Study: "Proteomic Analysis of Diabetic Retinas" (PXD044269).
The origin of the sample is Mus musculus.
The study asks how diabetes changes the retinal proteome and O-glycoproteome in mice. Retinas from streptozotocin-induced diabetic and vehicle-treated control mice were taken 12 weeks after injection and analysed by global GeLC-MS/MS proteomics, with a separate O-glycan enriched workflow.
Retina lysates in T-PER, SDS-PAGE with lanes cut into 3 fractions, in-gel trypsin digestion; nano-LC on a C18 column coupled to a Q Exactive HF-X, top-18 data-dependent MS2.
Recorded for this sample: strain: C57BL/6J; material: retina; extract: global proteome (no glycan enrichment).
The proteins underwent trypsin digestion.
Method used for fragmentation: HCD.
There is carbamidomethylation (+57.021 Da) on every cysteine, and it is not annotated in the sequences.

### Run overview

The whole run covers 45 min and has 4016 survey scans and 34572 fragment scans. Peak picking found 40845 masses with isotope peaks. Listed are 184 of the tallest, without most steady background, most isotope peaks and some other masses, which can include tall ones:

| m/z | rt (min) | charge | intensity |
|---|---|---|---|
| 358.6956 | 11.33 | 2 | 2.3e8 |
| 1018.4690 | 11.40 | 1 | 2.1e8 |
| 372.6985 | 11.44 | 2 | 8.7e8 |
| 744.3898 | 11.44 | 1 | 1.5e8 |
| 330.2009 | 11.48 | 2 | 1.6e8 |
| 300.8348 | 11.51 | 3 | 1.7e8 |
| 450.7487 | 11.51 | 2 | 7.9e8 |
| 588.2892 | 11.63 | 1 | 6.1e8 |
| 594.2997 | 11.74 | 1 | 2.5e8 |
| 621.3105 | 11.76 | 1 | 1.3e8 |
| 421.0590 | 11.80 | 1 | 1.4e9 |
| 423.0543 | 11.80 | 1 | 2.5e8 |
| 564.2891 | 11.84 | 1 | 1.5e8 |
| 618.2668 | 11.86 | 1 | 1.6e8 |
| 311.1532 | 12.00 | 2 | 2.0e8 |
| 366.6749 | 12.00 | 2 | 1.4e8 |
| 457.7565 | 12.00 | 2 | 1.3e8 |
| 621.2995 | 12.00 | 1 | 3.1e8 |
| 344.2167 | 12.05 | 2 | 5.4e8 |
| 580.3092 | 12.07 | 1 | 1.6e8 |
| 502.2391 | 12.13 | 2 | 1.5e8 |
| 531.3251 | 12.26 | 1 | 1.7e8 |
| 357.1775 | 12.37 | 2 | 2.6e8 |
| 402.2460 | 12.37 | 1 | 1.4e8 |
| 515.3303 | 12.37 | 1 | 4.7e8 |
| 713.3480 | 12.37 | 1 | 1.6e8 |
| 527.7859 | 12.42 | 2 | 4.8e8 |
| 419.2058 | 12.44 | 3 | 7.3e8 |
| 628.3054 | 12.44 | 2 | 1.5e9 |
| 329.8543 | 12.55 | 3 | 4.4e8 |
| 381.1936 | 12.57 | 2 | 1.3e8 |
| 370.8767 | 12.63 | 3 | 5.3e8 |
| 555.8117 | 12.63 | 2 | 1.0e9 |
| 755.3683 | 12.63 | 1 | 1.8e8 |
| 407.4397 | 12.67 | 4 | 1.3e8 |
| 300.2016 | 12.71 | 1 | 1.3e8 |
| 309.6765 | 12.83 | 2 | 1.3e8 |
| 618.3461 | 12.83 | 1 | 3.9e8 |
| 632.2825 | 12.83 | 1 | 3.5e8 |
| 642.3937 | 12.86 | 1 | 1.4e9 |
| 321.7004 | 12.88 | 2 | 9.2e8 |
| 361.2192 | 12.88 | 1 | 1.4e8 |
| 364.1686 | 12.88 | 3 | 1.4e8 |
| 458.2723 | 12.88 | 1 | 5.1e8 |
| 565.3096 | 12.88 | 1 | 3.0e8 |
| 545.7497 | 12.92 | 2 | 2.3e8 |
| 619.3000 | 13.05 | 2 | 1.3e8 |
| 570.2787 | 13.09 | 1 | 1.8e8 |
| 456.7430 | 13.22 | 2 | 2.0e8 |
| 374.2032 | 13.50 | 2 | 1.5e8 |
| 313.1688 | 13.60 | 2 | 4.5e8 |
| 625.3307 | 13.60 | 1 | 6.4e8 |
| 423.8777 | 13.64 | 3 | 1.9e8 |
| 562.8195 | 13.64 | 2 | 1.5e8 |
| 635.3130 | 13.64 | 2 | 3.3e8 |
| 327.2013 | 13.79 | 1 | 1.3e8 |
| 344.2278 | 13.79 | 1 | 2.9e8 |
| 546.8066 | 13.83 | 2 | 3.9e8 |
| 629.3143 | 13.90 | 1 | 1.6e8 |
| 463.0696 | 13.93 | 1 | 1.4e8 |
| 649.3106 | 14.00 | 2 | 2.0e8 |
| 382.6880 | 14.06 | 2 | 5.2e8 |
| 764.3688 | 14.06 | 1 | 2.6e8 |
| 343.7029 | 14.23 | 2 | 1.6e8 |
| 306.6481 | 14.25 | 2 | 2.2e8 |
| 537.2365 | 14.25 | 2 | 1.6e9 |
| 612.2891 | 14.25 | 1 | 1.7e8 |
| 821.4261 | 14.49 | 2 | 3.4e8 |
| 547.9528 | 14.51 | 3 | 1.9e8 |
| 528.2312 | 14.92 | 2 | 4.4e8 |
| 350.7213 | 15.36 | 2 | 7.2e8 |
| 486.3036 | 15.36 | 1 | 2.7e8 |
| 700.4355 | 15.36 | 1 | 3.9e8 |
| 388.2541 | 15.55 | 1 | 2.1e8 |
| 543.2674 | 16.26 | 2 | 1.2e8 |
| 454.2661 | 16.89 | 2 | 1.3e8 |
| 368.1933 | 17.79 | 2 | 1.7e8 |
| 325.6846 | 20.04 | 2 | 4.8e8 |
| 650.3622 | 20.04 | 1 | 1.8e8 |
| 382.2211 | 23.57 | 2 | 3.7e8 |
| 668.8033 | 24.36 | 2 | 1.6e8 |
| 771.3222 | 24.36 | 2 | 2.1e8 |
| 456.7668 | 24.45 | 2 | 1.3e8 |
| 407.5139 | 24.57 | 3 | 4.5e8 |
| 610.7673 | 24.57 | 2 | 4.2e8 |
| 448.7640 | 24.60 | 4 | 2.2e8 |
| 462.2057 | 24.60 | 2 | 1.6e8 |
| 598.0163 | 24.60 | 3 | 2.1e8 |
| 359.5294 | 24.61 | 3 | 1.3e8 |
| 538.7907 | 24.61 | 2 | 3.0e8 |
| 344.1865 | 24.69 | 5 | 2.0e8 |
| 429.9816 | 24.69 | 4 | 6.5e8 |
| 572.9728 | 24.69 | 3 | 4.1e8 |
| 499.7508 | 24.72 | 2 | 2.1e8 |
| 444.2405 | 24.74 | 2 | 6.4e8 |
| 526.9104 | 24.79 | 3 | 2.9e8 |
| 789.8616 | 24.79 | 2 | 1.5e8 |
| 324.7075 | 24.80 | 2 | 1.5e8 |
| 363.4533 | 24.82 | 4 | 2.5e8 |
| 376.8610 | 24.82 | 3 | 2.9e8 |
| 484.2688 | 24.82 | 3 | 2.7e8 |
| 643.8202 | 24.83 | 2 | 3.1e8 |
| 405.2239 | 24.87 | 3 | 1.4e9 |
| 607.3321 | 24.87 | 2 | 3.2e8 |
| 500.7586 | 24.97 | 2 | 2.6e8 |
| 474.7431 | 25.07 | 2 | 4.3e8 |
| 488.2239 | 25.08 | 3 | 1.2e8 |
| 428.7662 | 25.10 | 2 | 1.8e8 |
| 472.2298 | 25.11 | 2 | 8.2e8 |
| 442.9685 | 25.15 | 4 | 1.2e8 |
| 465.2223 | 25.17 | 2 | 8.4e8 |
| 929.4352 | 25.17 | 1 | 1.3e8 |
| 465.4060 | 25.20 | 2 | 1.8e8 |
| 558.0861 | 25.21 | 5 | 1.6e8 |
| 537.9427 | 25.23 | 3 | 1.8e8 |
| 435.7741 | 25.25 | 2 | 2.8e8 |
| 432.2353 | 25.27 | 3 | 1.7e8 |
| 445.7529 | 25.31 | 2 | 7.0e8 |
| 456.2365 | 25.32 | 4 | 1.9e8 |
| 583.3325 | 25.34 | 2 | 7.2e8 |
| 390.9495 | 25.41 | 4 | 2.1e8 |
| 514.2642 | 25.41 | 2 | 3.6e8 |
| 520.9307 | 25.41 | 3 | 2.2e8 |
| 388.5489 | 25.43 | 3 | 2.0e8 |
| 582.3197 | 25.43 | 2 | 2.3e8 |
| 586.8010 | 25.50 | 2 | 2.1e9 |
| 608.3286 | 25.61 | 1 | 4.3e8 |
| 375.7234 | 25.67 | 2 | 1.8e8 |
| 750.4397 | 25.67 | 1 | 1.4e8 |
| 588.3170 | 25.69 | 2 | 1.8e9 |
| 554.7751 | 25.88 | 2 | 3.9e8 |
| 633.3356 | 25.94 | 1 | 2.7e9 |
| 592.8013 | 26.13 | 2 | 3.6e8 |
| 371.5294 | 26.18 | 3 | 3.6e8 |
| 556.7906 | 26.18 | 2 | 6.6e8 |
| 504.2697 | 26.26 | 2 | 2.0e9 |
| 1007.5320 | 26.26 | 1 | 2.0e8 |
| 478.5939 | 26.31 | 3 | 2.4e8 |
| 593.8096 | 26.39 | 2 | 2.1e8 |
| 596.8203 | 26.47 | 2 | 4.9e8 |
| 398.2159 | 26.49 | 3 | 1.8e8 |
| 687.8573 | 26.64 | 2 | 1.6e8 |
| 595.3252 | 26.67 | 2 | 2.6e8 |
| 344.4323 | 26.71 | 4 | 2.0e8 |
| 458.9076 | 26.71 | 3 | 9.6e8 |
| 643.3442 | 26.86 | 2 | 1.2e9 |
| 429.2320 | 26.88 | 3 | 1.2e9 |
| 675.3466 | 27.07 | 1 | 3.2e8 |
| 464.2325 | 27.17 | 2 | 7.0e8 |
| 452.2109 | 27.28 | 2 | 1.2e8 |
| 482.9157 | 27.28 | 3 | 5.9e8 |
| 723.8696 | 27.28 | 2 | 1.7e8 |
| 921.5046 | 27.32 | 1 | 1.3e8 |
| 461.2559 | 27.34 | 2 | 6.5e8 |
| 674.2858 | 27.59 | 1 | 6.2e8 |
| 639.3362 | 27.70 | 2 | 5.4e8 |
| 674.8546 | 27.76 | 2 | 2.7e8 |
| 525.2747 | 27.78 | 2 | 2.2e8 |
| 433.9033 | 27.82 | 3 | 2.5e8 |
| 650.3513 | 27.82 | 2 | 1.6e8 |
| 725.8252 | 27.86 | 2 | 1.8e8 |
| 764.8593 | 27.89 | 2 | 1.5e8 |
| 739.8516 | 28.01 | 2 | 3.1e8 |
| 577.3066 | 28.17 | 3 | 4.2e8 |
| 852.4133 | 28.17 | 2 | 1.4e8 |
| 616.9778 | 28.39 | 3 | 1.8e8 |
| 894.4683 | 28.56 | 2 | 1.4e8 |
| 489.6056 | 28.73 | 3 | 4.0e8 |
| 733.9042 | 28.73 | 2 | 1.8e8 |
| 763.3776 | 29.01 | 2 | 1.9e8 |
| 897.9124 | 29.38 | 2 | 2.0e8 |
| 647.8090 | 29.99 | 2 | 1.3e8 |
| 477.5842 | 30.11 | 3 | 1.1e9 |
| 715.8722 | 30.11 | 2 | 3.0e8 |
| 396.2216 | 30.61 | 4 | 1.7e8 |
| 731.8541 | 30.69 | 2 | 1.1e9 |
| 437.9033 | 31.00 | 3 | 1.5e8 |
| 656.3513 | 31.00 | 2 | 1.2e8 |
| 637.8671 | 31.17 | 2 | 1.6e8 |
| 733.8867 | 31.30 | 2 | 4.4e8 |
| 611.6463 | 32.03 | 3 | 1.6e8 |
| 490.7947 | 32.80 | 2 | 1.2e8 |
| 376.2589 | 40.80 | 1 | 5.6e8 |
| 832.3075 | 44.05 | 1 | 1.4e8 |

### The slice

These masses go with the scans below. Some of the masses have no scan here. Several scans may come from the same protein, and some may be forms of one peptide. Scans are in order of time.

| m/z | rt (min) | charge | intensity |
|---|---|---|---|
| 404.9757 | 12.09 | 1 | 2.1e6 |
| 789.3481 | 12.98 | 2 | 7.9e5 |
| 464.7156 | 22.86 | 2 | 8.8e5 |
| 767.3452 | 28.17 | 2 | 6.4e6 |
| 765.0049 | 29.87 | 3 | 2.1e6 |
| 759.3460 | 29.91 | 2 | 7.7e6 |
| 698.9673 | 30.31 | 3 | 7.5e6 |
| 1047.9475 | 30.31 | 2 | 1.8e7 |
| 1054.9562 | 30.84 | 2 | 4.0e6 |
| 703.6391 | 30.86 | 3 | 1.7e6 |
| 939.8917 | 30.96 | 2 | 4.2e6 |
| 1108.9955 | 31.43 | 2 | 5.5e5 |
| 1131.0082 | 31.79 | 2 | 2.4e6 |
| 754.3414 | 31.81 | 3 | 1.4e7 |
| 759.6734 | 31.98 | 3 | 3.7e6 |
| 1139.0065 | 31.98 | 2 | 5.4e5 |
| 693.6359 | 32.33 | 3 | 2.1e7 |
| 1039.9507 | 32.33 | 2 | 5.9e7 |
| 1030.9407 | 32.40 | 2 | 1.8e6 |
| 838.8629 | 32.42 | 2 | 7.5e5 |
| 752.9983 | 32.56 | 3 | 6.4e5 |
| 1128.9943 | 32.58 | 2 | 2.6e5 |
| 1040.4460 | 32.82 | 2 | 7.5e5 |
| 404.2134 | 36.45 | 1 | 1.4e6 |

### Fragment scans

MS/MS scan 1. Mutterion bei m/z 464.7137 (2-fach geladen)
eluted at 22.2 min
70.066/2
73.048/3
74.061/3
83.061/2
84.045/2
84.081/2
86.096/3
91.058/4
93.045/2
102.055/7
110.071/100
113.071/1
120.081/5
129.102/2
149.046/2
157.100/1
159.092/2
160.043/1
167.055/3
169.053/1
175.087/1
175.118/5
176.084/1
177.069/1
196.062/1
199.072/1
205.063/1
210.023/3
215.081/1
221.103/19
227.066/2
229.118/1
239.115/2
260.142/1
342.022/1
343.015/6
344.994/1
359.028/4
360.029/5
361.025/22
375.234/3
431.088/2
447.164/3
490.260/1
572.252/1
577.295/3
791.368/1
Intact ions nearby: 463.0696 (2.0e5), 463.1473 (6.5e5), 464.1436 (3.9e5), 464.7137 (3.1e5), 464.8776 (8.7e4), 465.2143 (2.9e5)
Candidate: M(ox)GFSDSIR [fairly high, 85%]
Interpreted peaks: y1 +R = 175.118; y3 +SI = 375.234; y4 +D = 490.260; y5 +S = 577.295; b2 +M(ox)G = 205.063; a2 = 177.069; immonium L/I = 86.096; immonium F = 120.081

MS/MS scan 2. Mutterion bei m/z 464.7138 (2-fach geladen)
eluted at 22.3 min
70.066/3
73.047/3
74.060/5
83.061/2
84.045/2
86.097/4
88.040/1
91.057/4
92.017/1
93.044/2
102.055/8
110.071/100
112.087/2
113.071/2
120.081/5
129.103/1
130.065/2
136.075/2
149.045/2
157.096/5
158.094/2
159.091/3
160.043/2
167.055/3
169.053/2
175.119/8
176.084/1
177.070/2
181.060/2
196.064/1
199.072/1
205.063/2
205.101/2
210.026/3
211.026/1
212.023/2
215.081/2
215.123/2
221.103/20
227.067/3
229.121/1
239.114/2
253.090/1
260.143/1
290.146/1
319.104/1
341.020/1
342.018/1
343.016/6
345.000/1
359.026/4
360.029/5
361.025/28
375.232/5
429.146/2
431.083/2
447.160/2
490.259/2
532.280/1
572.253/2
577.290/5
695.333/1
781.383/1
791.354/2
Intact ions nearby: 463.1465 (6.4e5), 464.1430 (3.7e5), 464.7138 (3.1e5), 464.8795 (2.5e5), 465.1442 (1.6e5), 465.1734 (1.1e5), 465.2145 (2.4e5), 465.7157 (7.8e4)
The same precursor as scan 1 and at about the same time. The peaks in common include scan 1's b2, y1, y3, y4 and y5.
Candidate: M(ox)GFSDSIR [fairly high, 90%]
Interpreted peaks: y1 +R = 175.119; y3 +SI = 375.232; y4 +D = 490.259; y5 +S = 577.290; y7 +GF = 781.383; b2 +M(ox)G = 205.063; y1-NH3 = 158.094; a2 = 177.070; immonium L/I = 86.097; immonium D = 88.040; immonium R-NH3 = 112.087; immonium F = 120.081

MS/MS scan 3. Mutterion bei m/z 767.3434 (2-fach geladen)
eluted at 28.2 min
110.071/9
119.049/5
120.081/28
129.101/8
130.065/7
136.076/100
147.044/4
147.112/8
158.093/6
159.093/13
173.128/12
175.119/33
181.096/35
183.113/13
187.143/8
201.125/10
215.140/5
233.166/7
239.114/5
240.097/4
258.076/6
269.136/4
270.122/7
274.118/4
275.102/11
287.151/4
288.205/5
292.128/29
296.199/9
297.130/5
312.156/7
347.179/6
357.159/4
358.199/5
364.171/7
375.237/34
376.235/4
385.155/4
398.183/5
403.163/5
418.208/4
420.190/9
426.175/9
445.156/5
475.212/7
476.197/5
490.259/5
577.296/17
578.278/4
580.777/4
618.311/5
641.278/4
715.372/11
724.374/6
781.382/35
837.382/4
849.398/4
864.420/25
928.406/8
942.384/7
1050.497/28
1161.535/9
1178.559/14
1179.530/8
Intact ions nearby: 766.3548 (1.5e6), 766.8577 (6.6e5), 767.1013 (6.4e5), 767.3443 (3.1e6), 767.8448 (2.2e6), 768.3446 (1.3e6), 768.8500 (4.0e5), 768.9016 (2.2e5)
Compared with scan 2, the neutral mass is about 605.26 Da heavier. The peaks in common include that scan's y1, y3, y4, y5 and y7.
Candidate: YQQWM(ox)GFSDSIR [high, 99%]
Interpreted peaks: y1 +R = 175.119; y2 +I = 288.205; y3 +S = 375.237; y4 +D = 490.259; y5 +S = 577.296; y6 +F = 724.374; y7 +G = 781.382; y8 +M(ox) = 928.406; b2 +YQ = 292.128; b3 +Q = 420.190; y1-NH3 = 158.093; y8-CH4SO = 864.420; y9-CH4SO = 1050.497; y10-CH4SO = 1178.559; b2-H2O = 274.118; b2-NH3 = 275.102; b3-NH3 = 403.163; int(SI-CO) = 173.128; int(SI-H2O) = 183.113; int(SI) = 201.125; immonium F = 120.081; immonium Y = 136.076; immonium W = 159.093

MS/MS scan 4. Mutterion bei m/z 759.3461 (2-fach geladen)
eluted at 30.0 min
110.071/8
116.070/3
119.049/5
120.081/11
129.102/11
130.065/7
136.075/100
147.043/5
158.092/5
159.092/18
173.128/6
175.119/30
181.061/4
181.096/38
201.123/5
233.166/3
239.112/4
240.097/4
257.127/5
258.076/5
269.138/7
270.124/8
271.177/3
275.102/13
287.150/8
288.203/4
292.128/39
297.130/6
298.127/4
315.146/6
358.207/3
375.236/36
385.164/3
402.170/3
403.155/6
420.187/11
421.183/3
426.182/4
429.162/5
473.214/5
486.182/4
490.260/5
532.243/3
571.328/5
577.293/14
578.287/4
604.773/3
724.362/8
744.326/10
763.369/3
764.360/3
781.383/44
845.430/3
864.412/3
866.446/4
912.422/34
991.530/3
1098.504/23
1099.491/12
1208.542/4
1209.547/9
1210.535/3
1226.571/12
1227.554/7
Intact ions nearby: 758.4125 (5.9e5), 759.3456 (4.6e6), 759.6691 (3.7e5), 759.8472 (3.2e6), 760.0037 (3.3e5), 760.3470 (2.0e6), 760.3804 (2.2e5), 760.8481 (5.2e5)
Relative to scan 3, the neutral mass is about 15.99 Da lighter. Shared peaks include scan 3's b3, y1, y2, y3, y4, y5, y6 and y7. Moved by the same mass: that scan's y8 to 912.422.
Candidate: YQQWMGFSDSIR [high, 99%]
Interpreted peaks: y1 +R = 175.119; y2 +I = 288.203; y3 +S = 375.236; y4 +D = 490.260; y5 +S = 577.293; y6 +F = 724.362; y7 +G = 781.383; y8 +M = 912.422; y9 +W = 1098.504; y10 +Q = 1226.571; b2 +YQ = 292.128; b3 +Q = 420.187; y1-NH3 = 158.092; y2-NH3 = 271.177; y3-NH3 = 358.207; y7-H2O = 763.369; y7-NH3 = 764.360; y10-H2O = 1208.542; y10-NH3 = 1209.547; y10-H2O++ = 604.773; b2-NH3 = 275.102; int(SI-CO) = 173.128; int(SI) = 201.123; int(QW-CO) = 287.150; int(QW) = 315.146; immonium F = 120.081; immonium Y = 136.075; immonium W = 159.092

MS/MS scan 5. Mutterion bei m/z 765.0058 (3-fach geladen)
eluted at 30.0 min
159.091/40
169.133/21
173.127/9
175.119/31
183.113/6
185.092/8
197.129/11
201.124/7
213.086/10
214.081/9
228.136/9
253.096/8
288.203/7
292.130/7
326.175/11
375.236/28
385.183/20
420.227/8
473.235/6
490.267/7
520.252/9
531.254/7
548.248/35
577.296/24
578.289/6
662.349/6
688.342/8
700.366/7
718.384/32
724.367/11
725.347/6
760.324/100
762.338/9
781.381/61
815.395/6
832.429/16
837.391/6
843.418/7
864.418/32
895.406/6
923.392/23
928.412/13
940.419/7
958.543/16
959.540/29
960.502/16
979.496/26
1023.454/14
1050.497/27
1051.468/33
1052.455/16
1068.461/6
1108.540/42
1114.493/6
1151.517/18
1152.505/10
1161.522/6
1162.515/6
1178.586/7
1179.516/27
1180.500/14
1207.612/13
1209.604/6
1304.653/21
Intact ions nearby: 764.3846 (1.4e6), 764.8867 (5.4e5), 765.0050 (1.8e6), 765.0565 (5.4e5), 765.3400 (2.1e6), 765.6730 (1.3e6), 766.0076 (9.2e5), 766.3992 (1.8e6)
Against scan 3, this peptide measures about 759.32 Da heavier. The peaks in common include that scan's y1, y2, y3, y4, y5, y6, y7 and y8. Shifted by that mass: that scan's b2 to 1051.468 (b8 here), b3 to 1179.516 (b9 here).
Candidate: (ac)-RGEYPDYQQWM(ox)GFSDSIR [fairly high, 85%]
Interpreted peaks: y1 +R = 175.119; y2 +I = 288.203; y3 +S = 375.236; y4 +D = 490.267; y5 +S = 577.296; y6 +F = 724.367; y7 +G = 781.381; y8 +M(ox) = 928.412; y9 +W = 1114.493; b3 +(ac)-RGE = 385.183; b4 +Y = 548.248; b6 +PD = 760.324; b7 +Y = 923.392; b8 +Q = 1051.468; b9 +Q = 1179.516; y4-NH3 = 473.235; y8-CH4SO = 864.418; y9-CH4SO = 1050.497; a4 = 520.252; a8 = 1023.454; a9 = 1151.517; int(SI-CO) = 173.127; int(SI-H2O) = 183.113; int(PD-CO) = 185.092; int(SI) = 201.124; int(PD) = 213.086; int(YQ) = 292.130; immonium W = 159.091

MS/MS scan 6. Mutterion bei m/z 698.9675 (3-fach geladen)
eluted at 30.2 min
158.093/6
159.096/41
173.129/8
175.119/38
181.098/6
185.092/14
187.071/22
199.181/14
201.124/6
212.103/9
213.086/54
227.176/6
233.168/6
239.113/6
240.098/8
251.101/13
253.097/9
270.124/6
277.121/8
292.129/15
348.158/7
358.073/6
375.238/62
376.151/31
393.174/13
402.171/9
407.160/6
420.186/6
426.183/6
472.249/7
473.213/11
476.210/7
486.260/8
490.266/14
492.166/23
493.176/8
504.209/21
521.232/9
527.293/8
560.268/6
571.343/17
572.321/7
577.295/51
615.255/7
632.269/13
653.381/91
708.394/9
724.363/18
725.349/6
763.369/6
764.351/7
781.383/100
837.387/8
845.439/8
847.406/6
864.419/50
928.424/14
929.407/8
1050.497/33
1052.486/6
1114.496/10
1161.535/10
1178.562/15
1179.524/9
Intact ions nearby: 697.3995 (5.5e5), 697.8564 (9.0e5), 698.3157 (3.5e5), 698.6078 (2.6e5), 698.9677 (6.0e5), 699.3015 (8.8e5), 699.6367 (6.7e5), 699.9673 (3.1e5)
Relative to scan 3, the neutral mass is about 561.21 Da heavier. The peaks in common include scan 3's y1, y3, y4, y5, y6, y7 and y8.
Candidate: GEYPDYQQWM(ox)GFSDSIR [high, 99%]
Interpreted peaks: y1 +R = 175.119; y3 +SI = 375.238; y4 +D = 490.266; y5 +S = 577.295; y6 +F = 724.363; y7 +G = 781.383; y8 +M(ox) = 928.424; y9 +W = 1114.496; b2 +GE = 187.071; y1-NH3 = 158.093; y4-H2O = 472.249; y5-NH3 = 560.268; y7-H2O = 763.369; y7-NH3 = 764.351; y8-CH4SO = 864.419; y9-CH4SO = 1050.497; y10-CH4SO = 1178.562; int(GFS) = 292.129; int(YPD) = 376.151; int(DYQ) = 407.160; int(YQQ) = 420.186; int(PDYQ) = 504.209; int(PDYQQ) = 632.269

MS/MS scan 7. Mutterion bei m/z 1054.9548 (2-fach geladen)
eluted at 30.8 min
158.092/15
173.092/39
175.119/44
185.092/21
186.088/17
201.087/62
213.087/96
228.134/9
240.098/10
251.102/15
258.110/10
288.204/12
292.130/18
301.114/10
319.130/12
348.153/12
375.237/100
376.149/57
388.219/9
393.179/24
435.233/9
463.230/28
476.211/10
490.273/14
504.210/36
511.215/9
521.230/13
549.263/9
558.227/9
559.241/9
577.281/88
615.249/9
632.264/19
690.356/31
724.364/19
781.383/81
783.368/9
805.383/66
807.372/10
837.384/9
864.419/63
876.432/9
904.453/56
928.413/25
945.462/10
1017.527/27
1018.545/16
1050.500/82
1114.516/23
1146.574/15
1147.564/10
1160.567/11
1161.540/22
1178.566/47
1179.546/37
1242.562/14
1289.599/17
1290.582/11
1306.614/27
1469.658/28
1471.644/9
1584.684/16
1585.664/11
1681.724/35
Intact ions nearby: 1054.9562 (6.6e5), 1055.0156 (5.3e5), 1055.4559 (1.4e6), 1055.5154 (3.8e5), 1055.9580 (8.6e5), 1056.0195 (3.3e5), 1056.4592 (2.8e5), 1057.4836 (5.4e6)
Relative to scan 6, this peptide measures about 14.01 Da heavier. Recurring here: that scan's y1, y3, y6, y7, y8 and y9. Shifted by that mass: scan 6's b2 to 201.087.
Candidate: GE(me)YPDYQQWM(ox)GFSDSIR [fairly high, 85%]
Interpreted peaks: y1 +R = 175.119; y2 +I = 288.204; y3 +S = 375.237; y6 +FSD = 724.364; y7 +G = 781.383; y8 +M(ox) = 928.413; y9 +W = 1114.516; y10 +Q = 1242.562; b2 +GE(me) = 201.087; y1-NH3 = 158.092; y8-CH4SO = 864.419; y9-CH4SO = 1050.500; y10-CH4SO = 1178.566; y11-CH4SO = 1306.614; b5-H2O = 558.227; a2 = 173.092; int(GFS) = 292.130; int(YPD) = 376.149; int(PDYQ) = 504.210; int(PDYQQ) = 632.264

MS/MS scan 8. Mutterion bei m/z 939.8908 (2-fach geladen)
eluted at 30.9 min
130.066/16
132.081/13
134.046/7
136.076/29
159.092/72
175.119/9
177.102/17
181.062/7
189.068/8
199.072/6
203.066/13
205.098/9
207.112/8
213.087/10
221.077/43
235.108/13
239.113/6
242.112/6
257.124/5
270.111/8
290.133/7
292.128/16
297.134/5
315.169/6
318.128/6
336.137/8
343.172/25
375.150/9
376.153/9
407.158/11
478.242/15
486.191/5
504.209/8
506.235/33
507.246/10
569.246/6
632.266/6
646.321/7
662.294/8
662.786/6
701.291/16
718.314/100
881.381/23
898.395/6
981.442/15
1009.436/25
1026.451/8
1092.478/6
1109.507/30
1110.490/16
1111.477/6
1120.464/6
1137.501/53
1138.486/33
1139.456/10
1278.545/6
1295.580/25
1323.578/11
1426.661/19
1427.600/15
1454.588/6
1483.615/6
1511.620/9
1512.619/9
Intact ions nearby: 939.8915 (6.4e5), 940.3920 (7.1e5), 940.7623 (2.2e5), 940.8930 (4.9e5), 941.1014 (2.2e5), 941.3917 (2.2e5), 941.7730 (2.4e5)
Candidate: RGEYPDYQQWMGFSD [high, 99%]
Interpreted peaks: y1 +D = 134.046; y2 +S = 221.077; b3 +RGE = 343.172; b4 +Y = 506.235; b6 +PD = 718.314; b7 +Y = 881.381; b8 +Q = 1009.436; b9 +Q = 1137.501; b9++ = 569.246; b10 +W = 1323.578; b10++ = 662.294; b11 +M = 1454.588; b12 +G = 1511.620; y2-H2O = 203.066; y4-H2O = 407.158; b6-NH3 = 701.291; b9-NH3 = 1120.464; a4 = 478.242; a8 = 981.442; a9 = 1109.507; a10 = 1295.580; int(GF-CO) = 177.102; int(MG) = 189.068; int(GF) = 205.098; int(FS-CO) = 207.112; int(PD) = 213.087; int(FS) = 235.108; int(QQ) = 257.124; int(WM-CO) = 290.133; int(YQ) = 292.128; int(WM) = 318.128; int(MGF) = 336.137; int(WMG) = 375.150; int(PDYQ) = 504.209; int(PDYQQ) = 632.266; immonium Y = 136.076; immonium W = 159.092; b12 iso1 = 1512.619

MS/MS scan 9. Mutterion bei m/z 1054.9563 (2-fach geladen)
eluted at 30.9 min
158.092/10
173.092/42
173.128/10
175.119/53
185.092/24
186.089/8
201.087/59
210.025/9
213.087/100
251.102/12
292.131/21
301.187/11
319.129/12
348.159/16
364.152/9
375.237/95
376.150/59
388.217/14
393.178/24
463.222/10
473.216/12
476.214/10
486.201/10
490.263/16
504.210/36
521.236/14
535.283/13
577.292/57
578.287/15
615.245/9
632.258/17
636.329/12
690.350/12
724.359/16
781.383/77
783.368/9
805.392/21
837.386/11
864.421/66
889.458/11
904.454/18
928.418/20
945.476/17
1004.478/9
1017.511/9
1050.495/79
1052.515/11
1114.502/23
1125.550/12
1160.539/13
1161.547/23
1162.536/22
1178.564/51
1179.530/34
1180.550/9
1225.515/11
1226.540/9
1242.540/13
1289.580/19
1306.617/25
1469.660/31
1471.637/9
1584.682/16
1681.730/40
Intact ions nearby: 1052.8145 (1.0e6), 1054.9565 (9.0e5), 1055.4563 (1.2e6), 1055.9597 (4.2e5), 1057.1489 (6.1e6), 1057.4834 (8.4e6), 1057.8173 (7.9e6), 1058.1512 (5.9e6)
Same precursor as scan 7 and at about the same time. The peaks in common include scan 7's b2, y1, y3, y6, y7, y8, y9 and y10.
Candidate: GE(me)YPDYQQWM(ox)GFSDSIR [fairly high, 85%]
Interpreted peaks: y1 +R = 175.119; y3 +SI = 375.237; y4 +D = 490.263; y5 +S = 577.292; y6 +F = 724.359; y7 +G = 781.383; y8 +M(ox) = 928.418; y9 +W = 1114.502; y10 +Q = 1242.540; b2 +GE(me) = 201.087; b3 +Y = 364.152; y1-NH3 = 158.092; y8-CH4SO = 864.421; y9-CH4SO = 1050.495; y10-CH4SO = 1178.564; y10-NH3 = 1225.515; y11-CH4SO = 1306.617; a2 = 173.092; int(GFS) = 292.131; int(YPD) = 376.150; int(PDYQ) = 504.210

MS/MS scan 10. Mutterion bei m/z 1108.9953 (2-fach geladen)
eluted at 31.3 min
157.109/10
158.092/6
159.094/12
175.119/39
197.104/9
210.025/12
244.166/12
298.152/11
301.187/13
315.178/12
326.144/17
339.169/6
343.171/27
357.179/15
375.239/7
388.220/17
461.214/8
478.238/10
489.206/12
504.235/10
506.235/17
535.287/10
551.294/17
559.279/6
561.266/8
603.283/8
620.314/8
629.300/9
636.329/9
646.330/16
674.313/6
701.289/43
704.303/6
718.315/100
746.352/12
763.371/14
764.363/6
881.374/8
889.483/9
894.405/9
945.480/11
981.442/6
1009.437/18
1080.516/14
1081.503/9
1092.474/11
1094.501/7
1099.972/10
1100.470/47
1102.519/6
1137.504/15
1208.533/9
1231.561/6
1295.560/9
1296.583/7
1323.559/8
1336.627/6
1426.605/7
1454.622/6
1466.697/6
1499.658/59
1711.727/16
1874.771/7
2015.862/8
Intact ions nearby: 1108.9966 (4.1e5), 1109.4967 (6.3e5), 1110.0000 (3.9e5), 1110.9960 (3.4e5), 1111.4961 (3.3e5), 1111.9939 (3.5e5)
Compared with scan 8, the neutral mass is about 338.21 Da heavier. The peaks in common include that scan's b3, b4, b6, b7, b8, b9 and b10. Moved by the same mass: scan 8's y2 to 559.279 (y5 here).
Candidate: RGEYPDYQQWMGFSD(-h2o)SIR [medium, 65%]; alternatively RGEYPDYQQWMGFS(-h2o)DSIR [very low, 20%]
These differ only in where the modification sits.
Interpreted peaks, taking the likeliest candidate: y1 +R = 175.119; y3 +SI = 375.239; y5 +SD(-h2o) = 559.279; y7 +GF = 763.371; y8 +M = 894.405; y10 +QW = 1208.533; y11 +Q = 1336.627; y12 +Y = 1499.658; y14 +PD = 1711.727; b3 +RGE = 343.171; b4 +Y = 506.235; b5 +P = 603.283; b6 +D = 718.315; b7 +Y = 881.374; b8 +Q = 1009.437; b9 +Q = 1137.504; b10 +W = 1323.559; b11 +M = 1454.622; y1-H2O = 157.109; y1-NH3 = 158.092; y7-NH3 = 746.352; b2-NH3 = 197.104; b3-NH3 = 326.144; b4-NH3 = 489.206; b6-NH3 = 701.289; a3 = 315.178; a4 = 478.238; a8 = 981.442; p-H2O++ = 1099.972; p-NH3++ = 1100.470; immonium W = 159.094

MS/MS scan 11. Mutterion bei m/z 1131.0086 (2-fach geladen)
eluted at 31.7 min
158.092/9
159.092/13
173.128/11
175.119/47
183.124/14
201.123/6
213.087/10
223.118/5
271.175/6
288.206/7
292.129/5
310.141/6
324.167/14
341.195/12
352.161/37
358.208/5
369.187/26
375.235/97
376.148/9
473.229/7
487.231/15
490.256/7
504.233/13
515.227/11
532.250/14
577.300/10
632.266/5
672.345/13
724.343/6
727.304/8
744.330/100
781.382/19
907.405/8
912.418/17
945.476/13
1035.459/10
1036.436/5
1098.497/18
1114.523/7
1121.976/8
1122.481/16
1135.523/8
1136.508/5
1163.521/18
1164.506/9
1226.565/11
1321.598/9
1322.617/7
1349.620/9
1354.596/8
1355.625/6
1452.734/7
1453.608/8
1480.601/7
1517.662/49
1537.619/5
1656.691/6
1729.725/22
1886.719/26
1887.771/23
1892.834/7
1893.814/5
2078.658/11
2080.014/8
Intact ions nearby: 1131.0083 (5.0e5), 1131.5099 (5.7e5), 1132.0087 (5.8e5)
Relative to scan 4, the neutral mass is about 743.32 Da heavier. The peaks in common include that scan's y2, y3, y4, y5, y7, y8, y9 and y10. Shifted by that mass: scan 4's b2 to 1035.459 (b8 here), b3 to 1163.521 (b9 here).
Candidate: (+26)-RGEYPDYQQWMGFSDSIR [fairly high, 90%]
Interpreted peaks: y1 +R = 175.119; y2 +I = 288.206; y3 +S = 375.235; y4 +D = 490.256; y5 +S = 577.300; y7 +GF = 781.382; y8 +M = 912.418; y9 +W = 1098.497; y10 +Q = 1226.565; y11 +Q = 1354.596; y12 +Y = 1517.662; y15 +YPD = 1892.834; b1 +(+26)-R = 183.124; b3 +GE = 369.187; b4 +Y = 532.250; b6 +PD = 744.330; b7 +Y = 907.405; b8 +Q = 1035.459; b9 +Q = 1163.521; y1-NH3 = 158.092; y2-NH3 = 271.175; y3-NH3 = 358.208; y4-NH3 = 473.229; b2-NH3 = 223.118; b3-NH3 = 352.161; b4-NH3 = 515.227; b6-NH3 = 727.304; a3 = 341.195; a9 = 1135.523; p-NH3++ = 1122.481; int(SI-CO) = 173.128; int(SI) = 201.123; int(PD) = 213.087; int(YQ) = 292.129; int(YPD) = 376.148; int(PDYQQ) = 632.266; immonium W = 159.092

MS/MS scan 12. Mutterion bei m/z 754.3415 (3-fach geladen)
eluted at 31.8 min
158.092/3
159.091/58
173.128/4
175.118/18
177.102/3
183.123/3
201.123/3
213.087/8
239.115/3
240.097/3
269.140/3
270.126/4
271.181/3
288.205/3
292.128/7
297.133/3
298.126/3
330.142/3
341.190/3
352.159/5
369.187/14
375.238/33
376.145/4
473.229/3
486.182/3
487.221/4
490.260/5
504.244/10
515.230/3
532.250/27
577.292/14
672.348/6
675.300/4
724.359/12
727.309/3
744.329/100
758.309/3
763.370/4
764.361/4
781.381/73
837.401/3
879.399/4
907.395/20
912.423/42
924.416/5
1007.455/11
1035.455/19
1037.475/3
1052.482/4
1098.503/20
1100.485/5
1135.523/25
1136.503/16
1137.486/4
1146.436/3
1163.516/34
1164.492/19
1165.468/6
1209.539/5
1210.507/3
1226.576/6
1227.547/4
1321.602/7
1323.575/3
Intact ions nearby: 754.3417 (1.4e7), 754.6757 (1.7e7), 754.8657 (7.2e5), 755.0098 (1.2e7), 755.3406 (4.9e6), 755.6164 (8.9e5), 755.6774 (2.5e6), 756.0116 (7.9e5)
Same neutral mass as scan 11, at another charge and at about the same time. The peaks in common include scan 11's y1, y2, y3, y4, y5, y7, y8 and y9.
Candidate: (+26)-RGEYPDYQQWMGFSDSIR [fairly high, 90%]
Interpreted peaks: y1 +R = 175.118; y2 +I = 288.205; y3 +S = 375.238; y4 +D = 490.260; y5 +S = 577.292; y6 +F = 724.359; y7 +G = 781.381; y8 +M = 912.423; y9 +W = 1098.503; b1 +(+26)-R = 183.123; b3 +GE = 369.187; b4 +Y = 532.250; b6 +PD = 744.329; b7 +Y = 907.395; b8 +Q = 1035.455; b9 +Q = 1163.516; b10++ +W = 675.300; y1-NH3 = 158.092; y4-NH3 = 473.229; y7-H2O = 763.370; y7-NH3 = 764.361; y10-NH3 = 1209.539; b3-NH3 = 352.159; b4-NH3 = 515.230; b6-NH3 = 727.309; a3 = 341.190; a7 = 879.399; a8 = 1007.455; int(SI-CO) = 173.128; int(SI) = 201.123; int(PD) = 213.087; int(YQ) = 292.128; immonium W = 159.091

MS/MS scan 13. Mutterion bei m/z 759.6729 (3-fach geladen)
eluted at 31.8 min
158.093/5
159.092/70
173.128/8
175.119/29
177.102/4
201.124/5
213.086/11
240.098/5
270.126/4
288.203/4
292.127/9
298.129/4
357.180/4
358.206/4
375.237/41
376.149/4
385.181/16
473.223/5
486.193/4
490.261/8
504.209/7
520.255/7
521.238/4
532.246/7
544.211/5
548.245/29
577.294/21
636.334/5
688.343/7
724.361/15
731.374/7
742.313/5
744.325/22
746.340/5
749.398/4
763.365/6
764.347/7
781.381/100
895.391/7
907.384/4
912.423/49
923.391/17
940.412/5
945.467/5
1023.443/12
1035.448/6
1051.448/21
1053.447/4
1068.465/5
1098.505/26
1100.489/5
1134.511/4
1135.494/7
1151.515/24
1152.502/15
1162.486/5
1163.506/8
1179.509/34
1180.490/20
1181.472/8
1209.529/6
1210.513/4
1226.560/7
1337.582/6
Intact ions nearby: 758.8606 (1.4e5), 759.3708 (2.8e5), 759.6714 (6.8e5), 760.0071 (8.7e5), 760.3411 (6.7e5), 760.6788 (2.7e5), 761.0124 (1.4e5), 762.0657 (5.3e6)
Compared with scan 5, the neutral mass is about 16.00 Da lighter. Shared peaks include scan 5's b9, y1, y2, y3, y4, y5, y6 and y7. Shifted by that mass: that scan's y8 to 912.423, y9 to 1098.505.
Candidate: (ac)-RGEYPDYQQWMGFSDSIR [fairly high, 85%]
Interpreted peaks: y1 +R = 175.119; y2 +I = 288.203; y3 +S = 375.237; y4 +D = 490.261; y5 +S = 577.294; y6 +F = 724.361; y7 +G = 781.381; y8 +M = 912.423; y9 +W = 1098.505; y10 +Q = 1226.560; b3 +(ac)-RGE = 385.181; b4 +Y = 548.245; b7 +PDY = 923.391; b8 +Q = 1051.448; b9 +Q = 1179.509; y1-NH3 = 158.093; y3-NH3 = 358.206; y7-H2O = 763.365; y8-NH3 = 895.391; y10-NH3 = 1209.529; y11-NH3 = 1337.582; b6-H2O = 742.313; b9-NH3 = 1162.486; a9 = 1151.515; int(SI-CO) = 173.128; int(SI) = 201.124; int(PD) = 213.086; int(YQ) = 292.127; int(YPD) = 376.149; int(PDYQ) = 504.209; immonium W = 159.092

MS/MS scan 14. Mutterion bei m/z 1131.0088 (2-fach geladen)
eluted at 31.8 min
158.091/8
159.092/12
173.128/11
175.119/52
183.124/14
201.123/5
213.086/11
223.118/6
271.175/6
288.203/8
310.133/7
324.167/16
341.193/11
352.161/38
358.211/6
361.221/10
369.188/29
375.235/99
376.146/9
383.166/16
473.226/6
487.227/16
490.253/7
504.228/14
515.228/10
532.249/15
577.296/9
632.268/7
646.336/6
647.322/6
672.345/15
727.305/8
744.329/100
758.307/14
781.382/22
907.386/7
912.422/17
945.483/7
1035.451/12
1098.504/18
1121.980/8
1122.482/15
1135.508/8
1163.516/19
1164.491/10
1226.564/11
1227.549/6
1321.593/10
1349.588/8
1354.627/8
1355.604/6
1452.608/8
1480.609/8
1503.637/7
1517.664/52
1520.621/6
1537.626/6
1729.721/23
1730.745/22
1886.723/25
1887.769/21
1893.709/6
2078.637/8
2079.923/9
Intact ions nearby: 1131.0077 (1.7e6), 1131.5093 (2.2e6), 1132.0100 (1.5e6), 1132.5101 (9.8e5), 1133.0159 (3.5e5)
The same neutral mass as scan 12, in a different charge state and at about the same time. Recurring here: scan 12's y1, y2, y3, y4, y5, y7, y8 and y9.
Candidate: (+26)-RGEYPDYQQWMGFSDSIR [fairly high, 90%]
Interpreted peaks: y1 +R = 175.119; y2 +I = 288.203; y3 +S = 375.235; y4 +D = 490.253; y5 +S = 577.296; y7 +GF = 781.382; y8 +M = 912.422; y9 +W = 1098.504; y10 +Q = 1226.564; y11 +Q = 1354.627; y12 +Y = 1517.664; b1 +(+26)-R = 183.124; b3 +GE = 369.188; b4 +Y = 532.249; b6 +PD = 744.329; b7 +Y = 907.386; b8 +Q = 1035.451; b9 +Q = 1163.516; b10 +W = 1349.588; b11 +M = 1480.609; b12 +G = 1537.626; y1-NH3 = 158.091; y2-NH3 = 271.175; y3-NH3 = 358.211; y4-NH3 = 473.226; b2-NH3 = 223.118; b3-NH3 = 352.161; b4-NH3 = 515.228; b6-NH3 = 727.305; b12-NH3 = 1520.621; a3 = 341.193; a9 = 1135.508; a10 = 1321.593; p-NH3++ = 1122.482; int(SI-CO) = 173.128; int(SI) = 201.123; int(PD) = 213.086; int(PDYQQ) = 632.268; immonium W = 159.092

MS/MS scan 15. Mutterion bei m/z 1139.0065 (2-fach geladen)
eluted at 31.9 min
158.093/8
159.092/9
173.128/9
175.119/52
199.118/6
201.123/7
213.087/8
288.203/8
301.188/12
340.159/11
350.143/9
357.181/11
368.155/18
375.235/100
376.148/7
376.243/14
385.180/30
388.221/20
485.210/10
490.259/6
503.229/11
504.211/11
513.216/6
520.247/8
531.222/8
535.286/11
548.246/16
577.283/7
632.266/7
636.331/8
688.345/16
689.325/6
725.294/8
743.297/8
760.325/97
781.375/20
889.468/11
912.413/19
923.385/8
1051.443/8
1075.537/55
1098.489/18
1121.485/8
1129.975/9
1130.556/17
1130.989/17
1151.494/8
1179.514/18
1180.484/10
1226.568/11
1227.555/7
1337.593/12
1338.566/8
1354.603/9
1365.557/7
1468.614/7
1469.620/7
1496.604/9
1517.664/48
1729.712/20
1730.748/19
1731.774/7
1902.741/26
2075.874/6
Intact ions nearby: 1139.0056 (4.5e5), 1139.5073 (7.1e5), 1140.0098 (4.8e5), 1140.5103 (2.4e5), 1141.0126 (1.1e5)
The same neutral mass as scan 13, at another charge and at about the same time. Recurring here: that scan's y2, y3, y4, y5, y7, y8, y9 and y10.
Candidate: (ac)-RGEYPDYQQWMGFSDSIR [fairly high, 90%]
Interpreted peaks: y1 +R = 175.119; y2 +I = 288.203; y3 +S = 375.235; y4 +D = 490.259; y5 +S = 577.283; y7 +GF = 781.375; y8 +M = 912.413; y9 +W = 1098.489; y10 +Q = 1226.568; y11 +Q = 1354.603; y12 +Y = 1517.664; b1 +(ac)-R = 199.118; b3 +GE = 385.180; b4 +Y = 548.246; b6 +PD = 760.325; b7 +Y = 923.385; b8 +Q = 1051.443; b9 +Q = 1179.514; b10 +W = 1365.557; b11 +M = 1496.604; b15 = 1902.741; y1-NH3 = 158.093; y11-NH3 = 1337.593; b3-NH3 = 368.155; b4-NH3 = 531.222; b6-NH3 = 743.297; a3 = 357.181; a4 = 520.247; a11 = 1468.614; p-H2O++ = 1129.975; int(SI-CO) = 173.128; int(SI) = 201.123; int(PD) = 213.087; int(YPD) = 376.148; int(PDYQQ) = 632.266; immonium W = 159.092; a11 iso1 = 1469.620

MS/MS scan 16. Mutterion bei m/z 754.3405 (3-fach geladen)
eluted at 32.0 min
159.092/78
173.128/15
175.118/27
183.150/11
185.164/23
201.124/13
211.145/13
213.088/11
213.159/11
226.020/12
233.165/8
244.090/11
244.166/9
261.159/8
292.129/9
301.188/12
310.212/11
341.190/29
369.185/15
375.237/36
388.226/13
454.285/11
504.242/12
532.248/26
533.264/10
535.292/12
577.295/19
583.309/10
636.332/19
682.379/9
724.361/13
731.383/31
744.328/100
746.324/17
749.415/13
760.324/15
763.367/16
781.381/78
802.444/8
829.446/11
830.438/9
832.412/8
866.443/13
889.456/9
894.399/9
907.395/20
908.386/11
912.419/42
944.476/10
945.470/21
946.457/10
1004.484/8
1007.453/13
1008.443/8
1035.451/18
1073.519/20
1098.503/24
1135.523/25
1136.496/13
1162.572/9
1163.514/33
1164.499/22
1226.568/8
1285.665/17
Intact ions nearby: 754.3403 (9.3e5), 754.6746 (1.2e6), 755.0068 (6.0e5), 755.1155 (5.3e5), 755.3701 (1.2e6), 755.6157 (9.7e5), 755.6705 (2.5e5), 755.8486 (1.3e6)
Same neutral mass as scan 11, in a different charge state and at about the same time. The peaks in common include scan 11's b9, y1, y3, y5, y7, y8, y9 and y10.
Candidate: (+26)-RGEYPDYQQWMGFSDSIR [medium, 80%]
Interpreted peaks: y1 +R = 175.118; y3 +SI = 375.237; y5 +SD = 577.295; y6 +F = 724.361; y7 +G = 781.381; y8 +M = 912.419; y9 +W = 1098.503; y10 +Q = 1226.568; b3 +(+26)-RGE = 369.185; b4 +Y = 532.248; b6 +PD = 744.328; b7 +Y = 907.395; b8 +Q = 1035.451; b9 +Q = 1163.514; y7-H2O = 763.367; y8-H2O = 894.399; b12-H2O++ = 760.324; a3 = 341.190; a8 = 1007.453; int(SI-CO) = 173.128; int(SI) = 201.124; int(PD) = 213.088; int(YQ) = 292.129; immonium W = 159.092

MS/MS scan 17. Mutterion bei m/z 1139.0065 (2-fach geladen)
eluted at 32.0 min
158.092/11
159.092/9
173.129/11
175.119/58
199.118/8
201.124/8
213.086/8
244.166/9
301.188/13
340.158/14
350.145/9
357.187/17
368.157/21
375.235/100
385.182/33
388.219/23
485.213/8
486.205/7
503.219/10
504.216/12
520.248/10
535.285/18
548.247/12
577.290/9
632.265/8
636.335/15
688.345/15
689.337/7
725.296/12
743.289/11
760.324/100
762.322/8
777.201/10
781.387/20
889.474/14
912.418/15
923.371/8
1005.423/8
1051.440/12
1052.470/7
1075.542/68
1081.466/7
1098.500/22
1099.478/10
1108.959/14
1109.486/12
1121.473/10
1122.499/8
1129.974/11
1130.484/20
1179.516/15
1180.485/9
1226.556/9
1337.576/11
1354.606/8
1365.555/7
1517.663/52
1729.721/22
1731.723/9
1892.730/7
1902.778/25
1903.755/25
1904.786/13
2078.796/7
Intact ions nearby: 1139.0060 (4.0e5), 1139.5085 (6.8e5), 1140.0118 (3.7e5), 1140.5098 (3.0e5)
The same precursor as scan 15 and at about the same time. Recurring here: that scan's y3, y5, y7, y8, y9, y10, y11 and y12.
Candidate: (ac)-RGEYPDYQQWMGFSDSIR [fairly high, 90%]
Interpreted peaks: y1 +R = 175.119; y3 +SI = 375.235; y5 +SD = 577.290; y7 +GF = 781.387; y8 +M = 912.418; y9 +W = 1098.500; y10 +Q = 1226.556; y11 +Q = 1354.606; y12 +Y = 1517.663; b1 +(ac)-R = 199.118; b3 +GE = 385.182; b4 +Y = 548.247; b6 +PD = 760.324; b7 +Y = 923.371; b8 +Q = 1051.440; b9 +Q = 1179.516; b15 = 1902.778; y1-NH3 = 158.092; y9-NH3 = 1081.466; y11-NH3 = 1337.576; b3-NH3 = 368.157; b6-NH3 = 743.289; a3 = 357.187; a4 = 520.248; p-NH3++ = 1130.484; int(SI-CO) = 173.129; int(SI) = 201.124; int(PD) = 213.086; int(PDYQQ) = 632.265; immonium W = 159.092

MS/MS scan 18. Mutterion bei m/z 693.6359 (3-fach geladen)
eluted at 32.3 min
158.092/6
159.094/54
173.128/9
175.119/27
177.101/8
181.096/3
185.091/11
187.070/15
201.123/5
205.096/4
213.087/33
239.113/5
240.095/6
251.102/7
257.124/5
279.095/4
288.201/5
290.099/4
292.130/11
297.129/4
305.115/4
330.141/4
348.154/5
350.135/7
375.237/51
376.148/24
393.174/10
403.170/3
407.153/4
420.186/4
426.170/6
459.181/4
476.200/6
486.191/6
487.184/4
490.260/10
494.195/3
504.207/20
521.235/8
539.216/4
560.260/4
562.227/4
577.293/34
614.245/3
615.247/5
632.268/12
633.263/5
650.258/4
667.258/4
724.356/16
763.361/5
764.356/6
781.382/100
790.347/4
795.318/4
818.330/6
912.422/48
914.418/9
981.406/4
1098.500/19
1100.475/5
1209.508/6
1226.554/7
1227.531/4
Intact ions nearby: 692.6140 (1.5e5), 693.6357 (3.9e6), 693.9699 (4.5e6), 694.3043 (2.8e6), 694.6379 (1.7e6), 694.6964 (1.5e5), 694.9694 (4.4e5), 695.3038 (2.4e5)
Relative to scan 6, the neutral mass is about 15.99 Da lighter. Recurring here: that scan's b2, y1, y3, y4, y5, y6 and y7. Shifted by that mass: scan 6's y8 to 912.422, y9 to 1098.500.
Candidate: GEYPDYQQWMGFSDSIR [high, 99%]
Interpreted peaks: y1 +R = 175.119; y2 +I = 288.201; y3 +S = 375.237; y4 +D = 490.260; y5 +S = 577.293; y6 +F = 724.356; y7 +G = 781.382; y8 +M = 912.422; y9 +W = 1098.500; y10 +Q = 1226.554; b2 +GE = 187.070; b3 +Y = 350.135; b8 = 981.406; y1-NH3 = 158.092; y5-NH3 = 560.260; y7-H2O = 763.361; y7-NH3 = 764.356; int(SI-CO) = 173.128; int(GF-CO) = 177.101; int(PD-CO) = 185.091; int(SI) = 201.123; int(GF) = 205.096; int(PD) = 213.087; int(DY-CO) = 251.102; int(QQ) = 257.124; int(DY) = 279.095; int(SDS) = 290.099; int(YQ) = 292.130; int(YPD) = 376.148; int(DYQ) = 407.153; int(YQQ) = 420.186; int(PDYQ) = 504.207; int(YPDY) = 539.216; int(PDYQQ) = 632.268; immonium W = 159.094

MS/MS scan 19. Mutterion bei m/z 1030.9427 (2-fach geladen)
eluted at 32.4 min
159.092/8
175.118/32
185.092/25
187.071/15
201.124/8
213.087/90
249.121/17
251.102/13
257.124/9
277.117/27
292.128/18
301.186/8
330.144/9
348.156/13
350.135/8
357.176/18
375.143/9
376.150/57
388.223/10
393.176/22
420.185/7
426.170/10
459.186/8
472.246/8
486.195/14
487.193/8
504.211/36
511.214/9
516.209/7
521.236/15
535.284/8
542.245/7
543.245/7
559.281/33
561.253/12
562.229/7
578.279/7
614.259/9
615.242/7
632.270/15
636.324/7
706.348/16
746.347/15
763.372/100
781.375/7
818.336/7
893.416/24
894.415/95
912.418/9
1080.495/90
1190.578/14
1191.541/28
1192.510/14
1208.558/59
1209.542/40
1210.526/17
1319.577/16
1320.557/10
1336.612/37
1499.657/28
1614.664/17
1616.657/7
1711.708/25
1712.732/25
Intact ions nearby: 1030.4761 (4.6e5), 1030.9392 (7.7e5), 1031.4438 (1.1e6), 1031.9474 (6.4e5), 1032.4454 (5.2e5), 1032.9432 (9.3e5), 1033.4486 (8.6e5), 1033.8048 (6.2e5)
Candidate: unassigned

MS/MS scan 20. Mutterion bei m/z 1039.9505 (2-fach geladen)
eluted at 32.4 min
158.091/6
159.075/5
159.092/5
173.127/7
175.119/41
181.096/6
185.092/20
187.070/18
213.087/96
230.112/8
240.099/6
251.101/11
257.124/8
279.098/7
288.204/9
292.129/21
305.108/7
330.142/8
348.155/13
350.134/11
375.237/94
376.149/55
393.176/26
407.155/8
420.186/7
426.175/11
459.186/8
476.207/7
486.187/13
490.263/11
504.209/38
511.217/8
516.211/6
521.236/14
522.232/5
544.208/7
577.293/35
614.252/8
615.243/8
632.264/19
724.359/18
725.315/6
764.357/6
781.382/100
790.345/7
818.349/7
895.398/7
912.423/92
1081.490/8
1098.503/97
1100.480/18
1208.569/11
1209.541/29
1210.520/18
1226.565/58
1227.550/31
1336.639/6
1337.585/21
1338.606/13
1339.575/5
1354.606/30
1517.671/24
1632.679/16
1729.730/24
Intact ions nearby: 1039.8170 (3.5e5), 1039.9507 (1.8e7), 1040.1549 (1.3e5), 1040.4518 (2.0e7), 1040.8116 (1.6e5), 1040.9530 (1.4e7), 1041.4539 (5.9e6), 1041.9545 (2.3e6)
Same neutral mass as scan 18, at another charge and at about the same time. Shared peaks include scan 18's y3, y4, y5, y6, y7, y8, y9 and y10.
Candidate: GEYPDYQQWMGFSDSIR [high, 99%]
Interpreted peaks: y1 +R = 175.119; y2 +I = 288.204; y3 +S = 375.237; y4 +D = 490.263; y5 +S = 577.293; y6 +F = 724.359; y7 +G = 781.382; y8 +M = 912.423; y9 +W = 1098.503; y10 +Q = 1226.565; y11 +Q = 1354.606; y12 +Y = 1517.671; y13 +D = 1632.679; y14 +P = 1729.730; b2 +GE = 187.070; b3 +Y = 350.134; y1-NH3 = 158.091; y7-NH3 = 764.357; y8-NH3 = 895.398; y9-NH3 = 1081.490; y10-H2O = 1208.569; y10-NH3 = 1209.541; y11-NH3 = 1337.585; b5-H2O = 544.208; a2 = 159.075; int(PD-CO) = 185.092; int(PD) = 213.087; int(DY-CO) = 251.101; int(QQ) = 257.124; int(DY) = 279.098; int(YQ) = 292.129; int(YPD) = 376.149; int(DYQ) = 407.155; int(YQQ) = 420.186; int(PDYQ) = 504.209; int(PDYQQ) = 632.264; int(PDYQQW) = 818.349; immonium W = 159.092

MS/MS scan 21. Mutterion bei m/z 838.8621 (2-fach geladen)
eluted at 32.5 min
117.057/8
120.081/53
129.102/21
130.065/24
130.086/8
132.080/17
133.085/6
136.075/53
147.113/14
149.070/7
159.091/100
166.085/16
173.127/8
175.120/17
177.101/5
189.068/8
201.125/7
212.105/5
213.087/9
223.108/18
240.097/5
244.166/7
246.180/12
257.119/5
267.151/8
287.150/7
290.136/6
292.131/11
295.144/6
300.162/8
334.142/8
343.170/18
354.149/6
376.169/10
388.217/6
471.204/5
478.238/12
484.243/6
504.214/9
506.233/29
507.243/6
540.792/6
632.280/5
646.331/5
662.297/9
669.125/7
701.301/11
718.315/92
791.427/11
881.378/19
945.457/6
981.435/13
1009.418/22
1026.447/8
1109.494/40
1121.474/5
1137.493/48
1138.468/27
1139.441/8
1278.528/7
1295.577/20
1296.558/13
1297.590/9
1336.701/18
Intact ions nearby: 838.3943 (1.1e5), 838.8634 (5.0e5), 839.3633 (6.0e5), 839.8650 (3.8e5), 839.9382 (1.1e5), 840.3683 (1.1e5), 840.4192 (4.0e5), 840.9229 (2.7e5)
Compared with scan 8, the neutral mass is about 202.06 Da lighter. The peaks in common include that scan's b3, b4, b6, b7, b8, b9 and b10++.
Candidate: RGEYPDYQQWMGF [high, 99%]
Interpreted peaks: y1 +F = 166.085; y2 +G = 223.108; y3 +M = 354.149; b3 +RGE = 343.170; b4 +Y = 506.233; b6 +PD = 718.315; b7 +Y = 881.378; b8 +Q = 1009.418; b9 +Q = 1137.493; b10++ +W = 662.297; b6-NH3 = 701.301; a4 = 478.238; a8 = 981.435; a9 = 1109.494; int(MG) = 189.068; int(PD) = 213.087; int(YQ) = 292.131; immonium F = 120.081; immonium Y = 136.075; immonium W = 159.091

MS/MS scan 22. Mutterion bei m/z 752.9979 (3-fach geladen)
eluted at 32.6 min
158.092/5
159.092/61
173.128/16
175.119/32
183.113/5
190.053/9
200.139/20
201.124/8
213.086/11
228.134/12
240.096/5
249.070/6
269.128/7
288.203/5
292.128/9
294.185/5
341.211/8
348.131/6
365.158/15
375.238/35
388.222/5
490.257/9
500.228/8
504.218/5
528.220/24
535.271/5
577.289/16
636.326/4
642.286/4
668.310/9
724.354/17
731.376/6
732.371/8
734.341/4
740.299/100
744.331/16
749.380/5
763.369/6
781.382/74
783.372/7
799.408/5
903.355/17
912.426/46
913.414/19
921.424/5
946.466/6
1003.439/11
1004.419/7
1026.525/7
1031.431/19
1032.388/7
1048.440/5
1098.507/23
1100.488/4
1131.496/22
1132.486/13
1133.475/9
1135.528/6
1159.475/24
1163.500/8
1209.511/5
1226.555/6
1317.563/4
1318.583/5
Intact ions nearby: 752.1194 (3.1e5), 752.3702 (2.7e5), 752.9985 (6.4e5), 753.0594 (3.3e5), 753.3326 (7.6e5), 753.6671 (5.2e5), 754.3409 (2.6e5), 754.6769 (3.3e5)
Compared with scan 11, this peptide measures about 4.03 Da lighter. Recurring here: that scan's y2, y3, y4, y5, y7, y8, y9 and y10. Shifted by that mass: scan 11's b3 to 365.158, b4 to 528.220, b6 to 740.299, b7 to 903.355, b8 to 1031.431.
Candidate: RGEYPDYQQWMGFSDSIR with a sodium ion in place of a proton (+21.982 Da); the site is not settled [fairly high, 90%]
Interpreted peaks: y1 +R = 175.119; y2 +I = 288.203; y3 +S = 375.238; y4 +D = 490.257; y5 +S = 577.289; y6 +F = 724.354; y7 +G = 781.382; y8 +M = 912.426; y9 +W = 1098.507; y10 +Q = 1226.555; b3 +RGE(na) = 365.158; b4 +Y = 528.220; b6 +PD = 740.299; b7 +Y = 903.355; b8 +Q = 1031.431; b9 +Q = 1159.475; y1-NH3 = 158.092; y7-H2O = 763.369; b3-NH3 = 348.131; int(SI-CO) = 173.128; int(SI-H2O) = 183.113; int(SI) = 201.124; int(PD) = 213.086; int(YQ) = 292.128; immonium W = 159.092

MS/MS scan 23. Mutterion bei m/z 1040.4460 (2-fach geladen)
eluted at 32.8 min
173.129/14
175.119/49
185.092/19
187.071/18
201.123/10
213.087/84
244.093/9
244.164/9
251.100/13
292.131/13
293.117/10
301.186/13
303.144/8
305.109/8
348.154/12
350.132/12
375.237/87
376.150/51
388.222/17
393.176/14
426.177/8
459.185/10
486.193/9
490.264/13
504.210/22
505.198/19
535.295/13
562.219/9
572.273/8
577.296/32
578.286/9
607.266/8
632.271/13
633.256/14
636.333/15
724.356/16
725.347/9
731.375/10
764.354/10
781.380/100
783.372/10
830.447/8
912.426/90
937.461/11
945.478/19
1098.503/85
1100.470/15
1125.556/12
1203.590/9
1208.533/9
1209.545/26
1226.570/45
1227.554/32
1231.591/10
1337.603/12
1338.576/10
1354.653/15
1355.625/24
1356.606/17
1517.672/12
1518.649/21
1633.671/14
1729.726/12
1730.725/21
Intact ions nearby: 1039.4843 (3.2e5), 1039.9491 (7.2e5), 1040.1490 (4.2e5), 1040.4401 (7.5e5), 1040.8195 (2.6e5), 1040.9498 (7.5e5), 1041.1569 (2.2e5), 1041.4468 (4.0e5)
Against scan 20, this peptide measures about 0.99 Da heavier. Recurring here: that scan's y3, y4, y5, y6, y7, y8, y9 and y10. Moved by the same mass: that scan's y11 to 1355.625, y12 to 1518.649, y13 to 1633.671, y14 to 1730.725.
Candidate: GEYPDYQ(deam)QWMGFSDSIR [fairly high, 85%]; alternatively GEYPDYQQ(deam)WMGFSDSIR [very low, 10%]
These differ only in where the modification sits.
Interpreted peaks, taking the likeliest candidate: y1 +R = 175.119; y3 +SI = 375.237; y4 +D = 490.264; y5 +S = 577.296; y6 +F = 724.356; y7 +G = 781.380; y8 +M = 912.426; y9 +W = 1098.503; y10 +Q = 1226.570; y11 +Q(deam) = 1355.625; y12 +Y = 1518.649; y13 +D = 1633.671; y14 +P = 1730.725; b2 +GE = 187.071; b3 +Y = 350.132; b5 +PD = 562.219; y7-NH3 = 764.354; y10-H2O = 1208.533; y10-NH3 = 1209.545; y11-H2O = 1337.603; y11-NH3 = 1338.576; int(SI-CO) = 173.129; int(PD-CO) = 185.092; int(SI) = 201.123; int(PD) = 213.087; int(GFS) = 292.131; int(YPD) = 376.150; int(PDYQ(deam)Q) = 633.256

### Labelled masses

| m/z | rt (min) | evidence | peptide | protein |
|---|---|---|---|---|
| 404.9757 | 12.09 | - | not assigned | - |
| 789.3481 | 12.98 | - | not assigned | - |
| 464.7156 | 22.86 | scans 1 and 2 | M(ox)GFSDSIR | Crygc (or a close relative) |
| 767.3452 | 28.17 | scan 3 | YQQWM(ox)GFSDSIR | Crygc (or a close relative) |
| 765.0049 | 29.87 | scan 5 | (ac)-RGEYPDYQQWM(ox)GFSDSIR | Crygc (or a close relative) |
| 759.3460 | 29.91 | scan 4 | YQQWMGFSDSIR | Crygc (or a close relative) |
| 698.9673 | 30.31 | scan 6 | GEYPDYQQWM(ox)GFSDSIR | Crygc (or a close relative) |
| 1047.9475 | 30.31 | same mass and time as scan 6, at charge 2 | GEYPDYQQWM(ox)GFSDSIR | Crygc (or a close relative) |
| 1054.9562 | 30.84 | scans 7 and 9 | GE(me)YPDYQQWM(ox)GFSDSIR | Crygc (or a close relative) |
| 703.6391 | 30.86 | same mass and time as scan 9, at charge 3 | GE(me)YPDYQQWM(ox)GFSDSIR | Crygc (or a close relative) |
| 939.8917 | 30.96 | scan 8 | RGEYPDYQQWMGFSD | Crygc (or a close relative) |
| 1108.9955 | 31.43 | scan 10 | RGEYPDYQQWMGFSD(-h2o)SIR (site uncertain) | Crygc (or a close relative) |
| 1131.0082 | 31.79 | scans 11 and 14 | (+26)-RGEYPDYQQWMGFSDSIR | Crygc (or a close relative) |
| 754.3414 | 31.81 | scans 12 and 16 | (+26)-RGEYPDYQQWMGFSDSIR | Crygc (or a close relative) |
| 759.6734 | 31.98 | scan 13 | (ac)-RGEYPDYQQWMGFSDSIR | Crygc (or a close relative) |
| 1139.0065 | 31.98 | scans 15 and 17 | (ac)-RGEYPDYQQWMGFSDSIR | Crygc (or a close relative) |
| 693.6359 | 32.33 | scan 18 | GEYPDYQQWMGFSDSIR | Crygc (or a close relative) |
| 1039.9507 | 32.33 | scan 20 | GEYPDYQQWMGFSDSIR | Crygc (or a close relative) |
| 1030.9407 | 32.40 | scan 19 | not assigned | - |
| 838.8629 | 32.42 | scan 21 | RGEYPDYQQWMGF | Crygc (or a close relative) |
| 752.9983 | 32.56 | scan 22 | RGEYPDYQQWMGFSDSIR and a sodium ion in place of a proton (+21.982 Da), position not fixed by the fragments | Crygc (or a close relative) |
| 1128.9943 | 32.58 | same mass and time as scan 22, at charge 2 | RGEYPDYQQWMGFSDSIR with a sodium ion in place of a proton (+21.982 Da); the site is not settled | Crygc (or a close relative) |
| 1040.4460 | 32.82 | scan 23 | GEYPDYQ(deam)QWMGFSDSIR (site uncertain) | Crygc (or a close relative) |
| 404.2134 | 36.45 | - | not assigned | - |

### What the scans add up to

- Scans 1, 2, 3, 4, 5, 6, 7, 8, 9, 10, 11, 12, 13, 14, 15, 17, 18, 20, 21, 22 and 23: 6 peptides of Gamma-crystallin C (Crygc, Q61597). These scans cover residues 60-77 of its 174 residues. Each could also come from a close relative. Scan 16 may belong here too.